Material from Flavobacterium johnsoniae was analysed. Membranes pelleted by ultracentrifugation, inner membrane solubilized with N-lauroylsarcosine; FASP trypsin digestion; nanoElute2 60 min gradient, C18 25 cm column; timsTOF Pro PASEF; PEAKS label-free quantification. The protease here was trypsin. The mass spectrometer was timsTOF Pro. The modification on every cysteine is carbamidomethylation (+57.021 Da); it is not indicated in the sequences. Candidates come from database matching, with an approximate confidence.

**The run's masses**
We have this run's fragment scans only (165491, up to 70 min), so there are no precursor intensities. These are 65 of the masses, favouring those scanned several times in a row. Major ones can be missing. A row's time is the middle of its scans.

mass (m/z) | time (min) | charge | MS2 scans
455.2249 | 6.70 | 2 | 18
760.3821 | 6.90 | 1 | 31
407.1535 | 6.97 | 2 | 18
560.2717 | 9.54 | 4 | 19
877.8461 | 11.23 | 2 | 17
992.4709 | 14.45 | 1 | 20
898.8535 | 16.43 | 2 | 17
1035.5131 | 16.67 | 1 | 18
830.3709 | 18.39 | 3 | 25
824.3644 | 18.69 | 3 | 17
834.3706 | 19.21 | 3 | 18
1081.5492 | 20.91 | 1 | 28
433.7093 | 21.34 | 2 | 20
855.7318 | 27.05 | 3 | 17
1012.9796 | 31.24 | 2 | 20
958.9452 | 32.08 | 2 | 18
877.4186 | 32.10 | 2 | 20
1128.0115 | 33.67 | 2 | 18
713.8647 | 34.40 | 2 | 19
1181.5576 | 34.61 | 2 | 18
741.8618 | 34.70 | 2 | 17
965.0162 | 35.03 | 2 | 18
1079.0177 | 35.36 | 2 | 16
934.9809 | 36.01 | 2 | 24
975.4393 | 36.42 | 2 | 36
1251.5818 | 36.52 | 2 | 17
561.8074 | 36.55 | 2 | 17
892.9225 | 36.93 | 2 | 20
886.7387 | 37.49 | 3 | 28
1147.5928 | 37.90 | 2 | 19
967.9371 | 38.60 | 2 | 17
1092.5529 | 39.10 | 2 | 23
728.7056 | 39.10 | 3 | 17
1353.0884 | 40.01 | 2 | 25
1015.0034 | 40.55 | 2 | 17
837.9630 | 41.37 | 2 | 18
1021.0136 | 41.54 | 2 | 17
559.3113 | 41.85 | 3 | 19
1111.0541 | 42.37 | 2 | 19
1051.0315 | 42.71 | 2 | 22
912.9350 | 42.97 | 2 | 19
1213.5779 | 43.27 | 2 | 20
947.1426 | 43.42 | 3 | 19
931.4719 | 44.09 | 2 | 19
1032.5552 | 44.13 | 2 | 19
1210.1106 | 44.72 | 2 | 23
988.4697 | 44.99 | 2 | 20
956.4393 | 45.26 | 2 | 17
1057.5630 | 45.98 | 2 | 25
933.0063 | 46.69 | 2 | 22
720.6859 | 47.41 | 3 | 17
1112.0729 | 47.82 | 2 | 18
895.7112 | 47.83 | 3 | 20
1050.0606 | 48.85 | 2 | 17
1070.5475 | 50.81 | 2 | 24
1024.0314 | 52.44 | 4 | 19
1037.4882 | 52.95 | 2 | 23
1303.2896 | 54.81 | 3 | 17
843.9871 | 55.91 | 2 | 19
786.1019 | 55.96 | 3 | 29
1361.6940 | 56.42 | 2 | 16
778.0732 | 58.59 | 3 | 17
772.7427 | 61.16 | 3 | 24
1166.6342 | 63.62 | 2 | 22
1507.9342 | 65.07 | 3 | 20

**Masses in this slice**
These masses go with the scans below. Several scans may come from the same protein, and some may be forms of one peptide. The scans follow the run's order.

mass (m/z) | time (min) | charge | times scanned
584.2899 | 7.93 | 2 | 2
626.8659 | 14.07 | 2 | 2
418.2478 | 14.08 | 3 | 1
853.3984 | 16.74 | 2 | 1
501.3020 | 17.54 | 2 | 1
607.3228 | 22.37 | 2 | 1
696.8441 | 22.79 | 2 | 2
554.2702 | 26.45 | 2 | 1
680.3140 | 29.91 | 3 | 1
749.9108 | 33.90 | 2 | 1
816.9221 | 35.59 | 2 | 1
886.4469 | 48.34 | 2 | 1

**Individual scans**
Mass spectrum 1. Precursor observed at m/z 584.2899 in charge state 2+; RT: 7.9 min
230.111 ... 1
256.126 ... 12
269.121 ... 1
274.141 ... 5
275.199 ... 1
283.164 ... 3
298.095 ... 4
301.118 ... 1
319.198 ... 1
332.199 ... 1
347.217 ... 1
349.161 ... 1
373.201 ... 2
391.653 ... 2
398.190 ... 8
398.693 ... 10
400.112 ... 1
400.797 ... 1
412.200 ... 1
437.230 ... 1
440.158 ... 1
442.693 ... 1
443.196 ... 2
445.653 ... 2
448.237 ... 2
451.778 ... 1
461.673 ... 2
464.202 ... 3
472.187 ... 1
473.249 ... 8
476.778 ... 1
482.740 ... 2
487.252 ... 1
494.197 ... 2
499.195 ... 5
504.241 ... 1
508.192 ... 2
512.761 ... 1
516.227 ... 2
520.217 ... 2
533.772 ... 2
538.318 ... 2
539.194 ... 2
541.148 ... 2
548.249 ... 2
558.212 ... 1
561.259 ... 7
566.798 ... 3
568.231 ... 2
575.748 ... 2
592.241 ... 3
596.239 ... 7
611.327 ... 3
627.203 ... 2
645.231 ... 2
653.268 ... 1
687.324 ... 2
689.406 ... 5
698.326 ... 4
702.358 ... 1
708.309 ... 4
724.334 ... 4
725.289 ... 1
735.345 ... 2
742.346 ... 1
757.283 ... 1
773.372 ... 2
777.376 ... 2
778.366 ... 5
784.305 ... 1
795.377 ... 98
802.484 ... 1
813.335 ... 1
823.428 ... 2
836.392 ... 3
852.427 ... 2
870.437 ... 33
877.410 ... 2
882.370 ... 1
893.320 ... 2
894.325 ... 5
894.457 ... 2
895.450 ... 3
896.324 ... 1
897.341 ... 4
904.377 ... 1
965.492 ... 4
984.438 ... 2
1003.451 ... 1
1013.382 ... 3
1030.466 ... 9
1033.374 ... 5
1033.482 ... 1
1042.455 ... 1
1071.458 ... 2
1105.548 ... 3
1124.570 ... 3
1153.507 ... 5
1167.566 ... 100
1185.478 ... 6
Candidate: TTAVPHNDAGGK
Chance of being right: 0.99
Close rivals: none found
Peak labels:
332.20 → y(4)
561.26 → y(6)
698.33 → y(7)
795.38 → y(8)
398.19 → y(8)++
894.46 → y(9)
965.49 → y(10)
533.77 → y(11)++
274.14 → b(3)
373.20 → b(4)
836.39 → b(8)
777.38 → y(8)-H2O
877.41 → y(9)-NH3
256.13 → b(3)-H2O
1003.45 → b(11)-H2O
301.12 → internal NDA
349.16 → internal PHN

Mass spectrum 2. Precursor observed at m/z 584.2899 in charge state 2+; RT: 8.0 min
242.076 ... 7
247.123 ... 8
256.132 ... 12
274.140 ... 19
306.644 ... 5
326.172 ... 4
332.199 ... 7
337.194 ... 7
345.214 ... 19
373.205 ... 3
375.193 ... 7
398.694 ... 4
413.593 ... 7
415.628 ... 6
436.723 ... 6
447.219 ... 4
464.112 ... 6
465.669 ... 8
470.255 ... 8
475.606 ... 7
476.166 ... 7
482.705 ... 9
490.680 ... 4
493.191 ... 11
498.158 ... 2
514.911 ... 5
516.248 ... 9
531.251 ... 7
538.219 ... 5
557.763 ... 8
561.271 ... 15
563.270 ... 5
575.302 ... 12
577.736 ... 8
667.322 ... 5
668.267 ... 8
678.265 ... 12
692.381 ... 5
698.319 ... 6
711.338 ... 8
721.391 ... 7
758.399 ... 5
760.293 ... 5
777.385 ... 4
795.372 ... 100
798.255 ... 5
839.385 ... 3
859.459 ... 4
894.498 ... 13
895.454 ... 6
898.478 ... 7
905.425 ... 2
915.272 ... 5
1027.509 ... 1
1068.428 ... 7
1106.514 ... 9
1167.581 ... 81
The same precursor as scan 1 and at about the same time. The peaks in common include scan 1's b(3), b(4), y(4), y(6), y(7) and y(8).
Candidate: TTAVPHNDAGGK
Chance of being right: 0.99
Close rivals: none found
Peak labels:
332.20 → y(4)
447.22 → y(5)
561.27 → y(6)
698.32 → y(7)
795.37 → y(8)
274.14 → b(3)
373.21 → b(4)
470.26 → b(5)
256.13 → b(3)-H2O
345.21 → a(4)

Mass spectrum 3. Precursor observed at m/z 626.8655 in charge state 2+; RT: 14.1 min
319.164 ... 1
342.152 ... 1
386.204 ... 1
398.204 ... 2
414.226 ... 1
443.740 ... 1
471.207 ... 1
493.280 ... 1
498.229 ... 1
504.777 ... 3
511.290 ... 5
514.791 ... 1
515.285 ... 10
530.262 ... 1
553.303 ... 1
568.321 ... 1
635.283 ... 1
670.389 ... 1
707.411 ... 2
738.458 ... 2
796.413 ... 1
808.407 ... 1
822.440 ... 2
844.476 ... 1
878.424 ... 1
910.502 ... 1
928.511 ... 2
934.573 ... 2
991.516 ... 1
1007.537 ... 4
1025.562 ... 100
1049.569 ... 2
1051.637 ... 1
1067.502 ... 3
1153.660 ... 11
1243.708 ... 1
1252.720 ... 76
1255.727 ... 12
Candidate: VKPGDKIPVDGK
Chance of being right: 0.90
Close rivals: none found
Peak labels:
319.16 → y(3)
515.29 → y(5)
928.51 → y(9)
1025.56 → y(10)
1153.66 → y(11)
738.46 → b(7)
934.57 → b(9)
910.50 → y(9)-H2O
1007.54 → y(10)-H2O
504.78 → y(10)-NH3++
568.32 → y(11)-H2O++
398.20 → internal KPGD
511.29 → internal PGDKI

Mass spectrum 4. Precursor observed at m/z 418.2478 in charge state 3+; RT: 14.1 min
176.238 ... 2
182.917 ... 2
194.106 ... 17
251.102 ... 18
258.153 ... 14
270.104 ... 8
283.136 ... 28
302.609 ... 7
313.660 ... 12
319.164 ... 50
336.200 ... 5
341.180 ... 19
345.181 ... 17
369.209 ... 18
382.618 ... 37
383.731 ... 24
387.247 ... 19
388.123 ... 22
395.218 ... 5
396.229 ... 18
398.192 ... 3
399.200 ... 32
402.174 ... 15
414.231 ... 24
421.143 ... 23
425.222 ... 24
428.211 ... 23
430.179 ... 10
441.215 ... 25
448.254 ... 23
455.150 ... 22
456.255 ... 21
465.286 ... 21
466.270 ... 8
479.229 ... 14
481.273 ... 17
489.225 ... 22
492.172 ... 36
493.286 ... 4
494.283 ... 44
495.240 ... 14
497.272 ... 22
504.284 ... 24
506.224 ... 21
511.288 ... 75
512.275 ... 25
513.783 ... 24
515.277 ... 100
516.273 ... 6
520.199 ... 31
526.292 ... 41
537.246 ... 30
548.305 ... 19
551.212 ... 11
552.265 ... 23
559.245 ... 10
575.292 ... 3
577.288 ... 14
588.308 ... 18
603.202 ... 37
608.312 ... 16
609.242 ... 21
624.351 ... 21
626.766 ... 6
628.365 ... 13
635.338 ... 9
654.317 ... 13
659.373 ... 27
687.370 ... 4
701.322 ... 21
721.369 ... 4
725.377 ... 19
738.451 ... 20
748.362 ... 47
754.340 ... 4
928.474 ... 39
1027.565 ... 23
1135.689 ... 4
Same neutral mass as scan 3, in a different charge state and at about the same time. Shared peaks include that scan's b(7), y(3) and y(5).
Candidate: VKPGDKIPVDGK
Chance of being right: 0.85
Close rivals: none found
Peak labels:
319.16 → y(3)
515.28 → y(5)
628.37 → y(6)
497.27 → b(5)
738.45 → b(7)
504.28 → y(10)-H2O++

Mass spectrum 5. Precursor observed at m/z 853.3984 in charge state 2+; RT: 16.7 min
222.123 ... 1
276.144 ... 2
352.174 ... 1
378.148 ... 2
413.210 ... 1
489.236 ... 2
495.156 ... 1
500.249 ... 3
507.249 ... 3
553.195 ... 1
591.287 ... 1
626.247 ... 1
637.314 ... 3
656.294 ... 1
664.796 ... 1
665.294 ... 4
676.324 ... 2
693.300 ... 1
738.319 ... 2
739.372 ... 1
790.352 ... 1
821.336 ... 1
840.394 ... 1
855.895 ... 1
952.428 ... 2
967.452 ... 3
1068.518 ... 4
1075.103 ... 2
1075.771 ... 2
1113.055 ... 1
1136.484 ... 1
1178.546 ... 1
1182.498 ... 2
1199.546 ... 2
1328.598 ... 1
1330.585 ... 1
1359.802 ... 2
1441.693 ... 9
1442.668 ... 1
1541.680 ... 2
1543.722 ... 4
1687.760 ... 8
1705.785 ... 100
Candidate: YTIEMTQTTHSHEK
Chance of being right: 0.99
Close rivals: none found
Peak labels:
413.21 → y(3)
500.25 → y(4)
637.31 → y(5)
967.45 → y(8)
1068.52 → y(9)
1199.55 → y(10)
1328.60 → y(11)
664.80 → y(11)++
1441.69 → y(12)
507.25 → b(4)
1182.50 → y(10)-NH3
591.29 → y(10)-H2O++
656.29 → y(11)-NH3++
489.24 → b(4)-H2O
1541.68 → b(13)-H2O
1705.79 → precursor

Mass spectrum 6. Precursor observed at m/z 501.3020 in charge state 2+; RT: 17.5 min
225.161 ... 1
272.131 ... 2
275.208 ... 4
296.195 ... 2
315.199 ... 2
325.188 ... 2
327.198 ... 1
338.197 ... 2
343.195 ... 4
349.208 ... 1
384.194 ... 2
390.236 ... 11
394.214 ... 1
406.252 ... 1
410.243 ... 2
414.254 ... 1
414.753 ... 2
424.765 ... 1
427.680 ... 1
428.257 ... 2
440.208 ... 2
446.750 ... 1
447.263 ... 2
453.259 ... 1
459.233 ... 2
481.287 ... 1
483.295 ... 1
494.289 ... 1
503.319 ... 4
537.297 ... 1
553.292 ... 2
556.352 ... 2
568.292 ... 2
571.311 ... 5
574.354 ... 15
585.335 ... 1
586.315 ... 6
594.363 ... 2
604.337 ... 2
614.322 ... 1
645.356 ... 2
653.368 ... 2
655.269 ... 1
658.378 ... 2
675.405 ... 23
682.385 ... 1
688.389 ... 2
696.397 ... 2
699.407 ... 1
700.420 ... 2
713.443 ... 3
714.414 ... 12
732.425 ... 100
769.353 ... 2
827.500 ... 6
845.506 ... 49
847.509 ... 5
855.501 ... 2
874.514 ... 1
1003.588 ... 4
Candidate: GVIGTAIDKK
Chance of being right: 0.99
Close rivals: none found
Peak labels:
275.21 → y(2)
390.24 → y(3)
503.32 → y(4)
574.35 → y(5)
675.41 → y(6)
732.43 → y(7)
845.51 → y(8)
327.20 → b(4)
428.26 → b(5)
855.50 → b(9)
556.35 → y(5)-H2O
658.38 → y(6)-NH3
714.41 → y(7)-H2O
827.50 → y(8)-H2O
414.25 → y(8)-H2O++
414.75 → y(8)-NH3++
410.24 → b(5)-H2O
594.36 → b(7)-H2O
343.20 → internal IGTA

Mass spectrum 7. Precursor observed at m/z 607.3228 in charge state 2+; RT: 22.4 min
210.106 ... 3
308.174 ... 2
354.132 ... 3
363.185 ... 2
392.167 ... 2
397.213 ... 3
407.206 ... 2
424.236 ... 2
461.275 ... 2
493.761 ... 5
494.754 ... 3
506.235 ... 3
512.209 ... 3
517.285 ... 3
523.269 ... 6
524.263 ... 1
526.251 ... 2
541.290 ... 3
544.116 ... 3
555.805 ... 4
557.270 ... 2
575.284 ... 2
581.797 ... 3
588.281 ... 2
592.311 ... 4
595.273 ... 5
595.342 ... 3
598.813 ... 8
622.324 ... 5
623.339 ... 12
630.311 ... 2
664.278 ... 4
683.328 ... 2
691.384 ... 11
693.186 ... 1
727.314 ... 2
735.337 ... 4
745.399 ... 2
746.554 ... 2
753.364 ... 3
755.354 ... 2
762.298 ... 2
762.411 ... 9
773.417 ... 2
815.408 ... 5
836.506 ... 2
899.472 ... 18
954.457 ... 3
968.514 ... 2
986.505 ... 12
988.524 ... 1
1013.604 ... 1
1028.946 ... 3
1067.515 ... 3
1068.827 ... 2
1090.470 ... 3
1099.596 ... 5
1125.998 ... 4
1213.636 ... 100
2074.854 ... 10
Candidate: NLSHAVMSNIK
Chance of being right: 0.99
Close rivals: none found
Peak labels:
461.28 → y(4)
592.31 → y(5)
691.38 → y(6)
762.41 → y(7)
899.47 → y(8)
986.51 → y(9)
493.76 → y(9)++
1099.60 → y(10)
523.27 → b(5)
622.32 → b(6)
753.36 → b(7)
954.46 → b(9)
1067.52 → b(10)
575.28 → y(5)-NH3
745.40 → y(7)-NH3
968.51 → y(9)-H2O
541.29 → y(10)-H2O++
506.24 → b(5)-NH3
598.81 → precursor-NH3++
1213.64 → precursor

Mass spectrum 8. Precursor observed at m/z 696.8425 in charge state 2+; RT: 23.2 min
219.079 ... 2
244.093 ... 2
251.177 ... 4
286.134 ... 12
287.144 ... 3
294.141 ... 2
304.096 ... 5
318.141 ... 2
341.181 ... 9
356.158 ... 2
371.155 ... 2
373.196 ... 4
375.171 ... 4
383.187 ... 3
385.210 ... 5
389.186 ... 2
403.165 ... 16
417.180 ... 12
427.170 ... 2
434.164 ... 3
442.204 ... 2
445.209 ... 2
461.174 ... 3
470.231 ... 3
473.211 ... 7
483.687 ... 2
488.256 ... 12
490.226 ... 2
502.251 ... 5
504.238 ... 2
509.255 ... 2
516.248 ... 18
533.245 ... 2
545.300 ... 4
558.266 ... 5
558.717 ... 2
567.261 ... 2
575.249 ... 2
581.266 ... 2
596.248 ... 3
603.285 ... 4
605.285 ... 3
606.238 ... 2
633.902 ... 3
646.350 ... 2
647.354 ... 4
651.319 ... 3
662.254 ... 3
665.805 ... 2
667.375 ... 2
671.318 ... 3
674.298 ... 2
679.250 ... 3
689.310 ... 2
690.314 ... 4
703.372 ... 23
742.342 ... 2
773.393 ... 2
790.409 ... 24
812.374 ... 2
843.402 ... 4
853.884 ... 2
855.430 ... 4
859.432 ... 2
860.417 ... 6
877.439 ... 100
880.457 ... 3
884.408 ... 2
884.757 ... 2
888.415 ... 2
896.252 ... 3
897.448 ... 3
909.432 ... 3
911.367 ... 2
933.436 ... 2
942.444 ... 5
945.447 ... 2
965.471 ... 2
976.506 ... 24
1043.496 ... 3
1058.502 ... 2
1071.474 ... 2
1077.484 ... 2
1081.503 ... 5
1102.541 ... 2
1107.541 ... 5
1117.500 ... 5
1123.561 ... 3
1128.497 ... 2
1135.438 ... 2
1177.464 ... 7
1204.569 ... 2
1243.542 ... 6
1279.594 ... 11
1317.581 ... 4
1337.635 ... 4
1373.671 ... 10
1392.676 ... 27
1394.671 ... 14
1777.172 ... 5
Candidate: IGDMVSSGTINGNK
Chance of being right: 0.99
Close rivals: none found
Peak labels:
545.30 → y(5)
646.35 → y(6)
703.37 → y(7)
790.41 → y(8)
877.44 → y(9)
976.51 → y(10)
1107.54 → y(11)
1279.59 → y(13)
417.18 → b(4)
516.25 → b(5)
603.29 → b(6)
690.31 → b(7)
859.43 → y(9)-H2O
860.42 → y(9)-NH3
1204.57 → y(12)-H2O
389.19 → a(4)
488.26 → a(5)
1392.68 → precursor
304.10 → internal GDM
403.17 → internal GDMV

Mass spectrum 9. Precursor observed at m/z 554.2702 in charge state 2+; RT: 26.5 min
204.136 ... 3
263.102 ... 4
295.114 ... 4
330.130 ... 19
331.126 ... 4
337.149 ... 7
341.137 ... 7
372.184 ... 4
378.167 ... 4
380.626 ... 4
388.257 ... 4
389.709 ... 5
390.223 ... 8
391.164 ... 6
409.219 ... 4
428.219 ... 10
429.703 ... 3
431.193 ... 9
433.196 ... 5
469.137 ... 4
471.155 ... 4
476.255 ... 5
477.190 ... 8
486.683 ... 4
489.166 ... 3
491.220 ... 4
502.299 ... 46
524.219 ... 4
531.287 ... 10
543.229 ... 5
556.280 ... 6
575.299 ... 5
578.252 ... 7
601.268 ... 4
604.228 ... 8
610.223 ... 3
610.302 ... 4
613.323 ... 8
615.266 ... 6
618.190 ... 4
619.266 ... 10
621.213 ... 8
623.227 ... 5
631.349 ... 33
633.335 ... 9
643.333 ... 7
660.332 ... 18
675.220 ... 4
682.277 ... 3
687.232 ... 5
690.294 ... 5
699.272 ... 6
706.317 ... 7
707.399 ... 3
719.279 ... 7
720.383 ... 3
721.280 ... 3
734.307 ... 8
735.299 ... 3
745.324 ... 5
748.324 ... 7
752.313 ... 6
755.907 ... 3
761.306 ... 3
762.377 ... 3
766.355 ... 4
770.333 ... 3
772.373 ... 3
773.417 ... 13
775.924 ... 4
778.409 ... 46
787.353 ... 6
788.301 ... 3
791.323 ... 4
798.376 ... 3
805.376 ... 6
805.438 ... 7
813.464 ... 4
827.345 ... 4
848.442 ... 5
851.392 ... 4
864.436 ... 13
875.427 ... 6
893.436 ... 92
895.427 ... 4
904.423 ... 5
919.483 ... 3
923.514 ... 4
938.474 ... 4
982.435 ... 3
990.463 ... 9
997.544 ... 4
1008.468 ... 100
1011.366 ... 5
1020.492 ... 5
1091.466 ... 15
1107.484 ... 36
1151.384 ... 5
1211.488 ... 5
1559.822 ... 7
Candidate: VDDFENIAGK
Chance of being right: 0.99
Close rivals: none found
Peak labels:
204.14 → y(2)
388.26 → y(4)
502.30 → y(5)
631.35 → y(6)
778.41 → y(7)
389.71 → y(7)++
893.44 → y(8)
1008.47 → y(9)
330.13 → b(3)
613.32 → y(6)-H2O
875.43 → y(8)-H2O
990.46 → y(9)-H2O
263.10 → internal DF
391.16 → internal FEN

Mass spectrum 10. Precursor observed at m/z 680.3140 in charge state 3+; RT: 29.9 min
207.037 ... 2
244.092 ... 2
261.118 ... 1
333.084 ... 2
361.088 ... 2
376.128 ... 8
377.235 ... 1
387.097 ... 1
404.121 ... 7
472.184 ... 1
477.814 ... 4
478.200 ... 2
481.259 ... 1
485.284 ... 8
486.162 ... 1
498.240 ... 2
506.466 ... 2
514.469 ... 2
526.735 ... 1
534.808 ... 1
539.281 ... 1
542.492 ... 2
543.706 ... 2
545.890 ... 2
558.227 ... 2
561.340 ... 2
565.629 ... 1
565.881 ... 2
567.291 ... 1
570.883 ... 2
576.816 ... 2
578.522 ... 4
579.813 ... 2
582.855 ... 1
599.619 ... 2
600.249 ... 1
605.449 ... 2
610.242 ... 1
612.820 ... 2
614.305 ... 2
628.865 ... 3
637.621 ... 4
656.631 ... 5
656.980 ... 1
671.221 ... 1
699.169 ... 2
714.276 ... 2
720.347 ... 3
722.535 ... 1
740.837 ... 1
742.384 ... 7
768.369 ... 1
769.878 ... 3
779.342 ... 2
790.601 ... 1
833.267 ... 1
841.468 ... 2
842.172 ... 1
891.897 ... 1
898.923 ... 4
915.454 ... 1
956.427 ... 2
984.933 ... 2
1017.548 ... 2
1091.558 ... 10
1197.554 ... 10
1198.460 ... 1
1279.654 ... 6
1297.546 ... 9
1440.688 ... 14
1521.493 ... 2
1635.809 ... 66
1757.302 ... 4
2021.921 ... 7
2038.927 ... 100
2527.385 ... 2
Candidate: AGDCPVCGMHLVQEPAAAR
Chance of being right: 0.90
Close rivals: none found
Peak labels:
485.28 → y(5)
742.38 → y(7)
1279.65 → y(12)
720.35 → y(13)++
769.88 → y(14)++
1635.81 → y(15)
656.63 → y(18)+++
244.09 → b(3)
404.12 → b(4)
600.25 → b(6)
1198.46 → b(11)
1297.55 → b(12)
376.13 → a(4)
2038.93 → precursor
333.08 → internal GDC
472.18 → internal DCPV
481.26 → internal MHLV

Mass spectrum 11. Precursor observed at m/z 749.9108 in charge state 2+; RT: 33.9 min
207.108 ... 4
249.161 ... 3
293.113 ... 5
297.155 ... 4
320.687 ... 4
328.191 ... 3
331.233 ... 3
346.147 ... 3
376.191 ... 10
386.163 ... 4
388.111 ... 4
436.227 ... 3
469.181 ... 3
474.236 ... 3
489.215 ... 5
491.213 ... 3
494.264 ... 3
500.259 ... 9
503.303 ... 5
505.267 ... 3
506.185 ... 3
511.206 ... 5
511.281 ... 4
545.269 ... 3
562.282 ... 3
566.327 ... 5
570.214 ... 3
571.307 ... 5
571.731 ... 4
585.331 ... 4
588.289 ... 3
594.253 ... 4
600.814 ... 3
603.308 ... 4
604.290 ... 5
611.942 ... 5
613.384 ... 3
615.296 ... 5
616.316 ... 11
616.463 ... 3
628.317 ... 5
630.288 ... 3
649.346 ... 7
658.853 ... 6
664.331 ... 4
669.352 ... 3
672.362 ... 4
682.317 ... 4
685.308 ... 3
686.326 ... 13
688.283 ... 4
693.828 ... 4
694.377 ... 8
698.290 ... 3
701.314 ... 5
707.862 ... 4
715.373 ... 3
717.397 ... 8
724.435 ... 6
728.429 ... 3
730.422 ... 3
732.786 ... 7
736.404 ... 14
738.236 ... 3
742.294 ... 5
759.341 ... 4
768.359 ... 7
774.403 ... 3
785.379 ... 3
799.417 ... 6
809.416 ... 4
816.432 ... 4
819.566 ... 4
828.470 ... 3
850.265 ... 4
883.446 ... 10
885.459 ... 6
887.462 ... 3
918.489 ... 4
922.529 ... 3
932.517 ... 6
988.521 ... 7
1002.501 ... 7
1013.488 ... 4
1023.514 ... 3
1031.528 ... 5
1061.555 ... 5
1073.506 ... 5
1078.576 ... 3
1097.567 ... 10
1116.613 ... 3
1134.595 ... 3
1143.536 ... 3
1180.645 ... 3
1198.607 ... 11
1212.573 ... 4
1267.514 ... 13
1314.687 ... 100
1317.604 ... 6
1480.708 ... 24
Candidate: LAPTQATLVIDGGDK
Chance of being right: 0.90
Close rivals: none found
Peak labels:
491.21 → y(5)
604.29 → y(6)
816.43 → y(8)
988.52 → y(10)
1314.69 → y(13)
511.28 → b(5)
1180.65 → b(12)
686.33 → y(7)-NH3
799.42 → y(8)-NH3
600.81 → y(12)-NH3++
494.26 → b(5)-NH3

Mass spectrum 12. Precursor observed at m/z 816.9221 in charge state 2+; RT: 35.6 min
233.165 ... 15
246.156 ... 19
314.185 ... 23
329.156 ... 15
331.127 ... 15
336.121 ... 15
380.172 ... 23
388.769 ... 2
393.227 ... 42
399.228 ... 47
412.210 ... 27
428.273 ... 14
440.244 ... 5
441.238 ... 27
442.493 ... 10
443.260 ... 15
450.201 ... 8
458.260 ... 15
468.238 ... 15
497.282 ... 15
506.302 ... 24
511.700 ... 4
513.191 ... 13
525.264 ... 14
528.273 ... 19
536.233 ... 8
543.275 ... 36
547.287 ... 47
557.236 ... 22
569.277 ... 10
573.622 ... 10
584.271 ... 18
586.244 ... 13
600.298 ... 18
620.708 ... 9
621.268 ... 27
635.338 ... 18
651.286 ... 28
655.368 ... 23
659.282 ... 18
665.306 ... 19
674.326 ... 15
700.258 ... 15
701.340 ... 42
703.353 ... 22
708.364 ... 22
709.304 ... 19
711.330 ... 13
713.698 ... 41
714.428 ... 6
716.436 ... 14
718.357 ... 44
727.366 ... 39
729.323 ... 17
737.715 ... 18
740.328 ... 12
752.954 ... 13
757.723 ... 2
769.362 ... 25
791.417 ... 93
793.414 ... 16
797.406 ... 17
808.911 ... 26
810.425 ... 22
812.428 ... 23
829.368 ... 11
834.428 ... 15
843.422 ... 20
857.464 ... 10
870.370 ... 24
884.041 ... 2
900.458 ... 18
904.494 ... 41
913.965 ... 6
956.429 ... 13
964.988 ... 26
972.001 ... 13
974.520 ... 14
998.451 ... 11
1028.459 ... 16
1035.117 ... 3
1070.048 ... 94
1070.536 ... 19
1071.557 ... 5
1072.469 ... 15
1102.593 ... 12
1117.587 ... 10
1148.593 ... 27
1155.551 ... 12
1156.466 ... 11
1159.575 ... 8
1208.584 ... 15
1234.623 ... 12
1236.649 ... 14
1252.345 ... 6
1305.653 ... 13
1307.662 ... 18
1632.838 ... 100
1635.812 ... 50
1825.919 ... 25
Candidate: unidentified

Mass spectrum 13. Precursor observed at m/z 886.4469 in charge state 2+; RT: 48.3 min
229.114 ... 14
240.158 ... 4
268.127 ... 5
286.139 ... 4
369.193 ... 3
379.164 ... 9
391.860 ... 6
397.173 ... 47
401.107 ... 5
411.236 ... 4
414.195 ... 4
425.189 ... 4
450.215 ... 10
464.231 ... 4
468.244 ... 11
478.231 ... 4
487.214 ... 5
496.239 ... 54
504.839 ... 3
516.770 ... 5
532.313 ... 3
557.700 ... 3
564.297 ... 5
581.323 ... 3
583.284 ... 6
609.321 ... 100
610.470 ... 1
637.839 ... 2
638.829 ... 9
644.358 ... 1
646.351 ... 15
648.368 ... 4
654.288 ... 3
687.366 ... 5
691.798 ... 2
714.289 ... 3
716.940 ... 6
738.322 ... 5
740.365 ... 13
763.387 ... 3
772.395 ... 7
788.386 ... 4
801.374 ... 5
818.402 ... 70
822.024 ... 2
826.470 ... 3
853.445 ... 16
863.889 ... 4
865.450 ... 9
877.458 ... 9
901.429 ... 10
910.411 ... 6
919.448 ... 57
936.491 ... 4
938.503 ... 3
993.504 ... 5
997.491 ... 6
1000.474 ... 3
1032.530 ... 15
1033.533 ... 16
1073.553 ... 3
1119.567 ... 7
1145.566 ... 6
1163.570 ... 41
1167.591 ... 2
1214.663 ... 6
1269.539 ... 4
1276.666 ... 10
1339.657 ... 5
Candidate: (-17.03)-QGVEVIMLTGDNVNTAK
Chance of being right: 0.99
Close rivals: none found
Peak labels:
532.31 → y(5)
646.35 → y(6)
818.40 → y(8)
919.45 → y(9)
1032.53 → y(10)
516.77 → y(10)++
1163.57 → y(11)
1276.67 → y(12)
638.83 → y(12)++
268.13 → b(3)
397.17 → b(4)
496.24 → b(5)
609.32 → b(6)
740.37 → b(7)
853.45 → b(8)
1339.66 → b(13)
801.37 → y(8)-NH3
901.43 → y(9)-H2O
1145.57 → y(11)-H2O
379.16 → b(4)-H2O
478.23 → b(5)-H2O
936.49 → b(9)-H2O
993.50 → b(10)-H2O
468.24 → a(5)
286.14 → internal GVE
1033.53 → y(10) M+1

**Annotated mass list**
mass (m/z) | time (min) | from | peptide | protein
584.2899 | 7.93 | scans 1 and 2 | TTAVPHNDAGGK | Heavy metal translocating P-type ATPase (A5FFC0)
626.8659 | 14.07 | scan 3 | VKPGDKIPVDGK | Heavy metal translocating P-type ATPase (A5FFC0)
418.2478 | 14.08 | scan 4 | VKPGDKIPVDGK | Heavy metal translocating P-type ATPase (A5FFC0)
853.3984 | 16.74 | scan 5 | YTIEMTQTTHSHEK | Heavy metal translocating P-type ATPase (A5FFC0)
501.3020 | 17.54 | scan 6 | GVIGTAIDKK | Heavy metal translocating P-type ATPase (A5FFC0)
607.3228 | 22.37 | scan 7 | NLSHAVMSNIK | Heavy metal translocating P-type ATPase (A5FFC0)
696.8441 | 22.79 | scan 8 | IGDMVSSGTINGNK | Heavy metal translocating P-type ATPase (A5FFC0)
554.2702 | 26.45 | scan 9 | VDDFENIAGK | Heavy metal translocating P-type ATPase (A5FFC0)
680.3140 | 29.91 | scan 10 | AGDCPVCGMHLVQEPAAAR | Heavy metal translocating P-type ATPase (A5FFC0)
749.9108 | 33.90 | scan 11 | LAPTQATLVIDGGDK | Heavy metal translocating P-type ATPase (A5FFC0)
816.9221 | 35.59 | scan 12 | unlabelled | -
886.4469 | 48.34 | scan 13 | (-17.03)-QGVEVIMLTGDNVNTAK | Heavy metal translocating P-type ATPase (A5FFC0)

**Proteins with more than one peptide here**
- Scans 1, 2, 3, 4, 5, 6, 7, 8, 9, 10, 11 and 13: 10 peptides of Heavy metal translocating P-type ATPase (Fjoh_3074, A5FFC0). These scans cover residues 63-76, 97-108, 124-142, 331-345, 360-371, 395-408, 592-611, 678-694 and 778-788 of its 845 residues.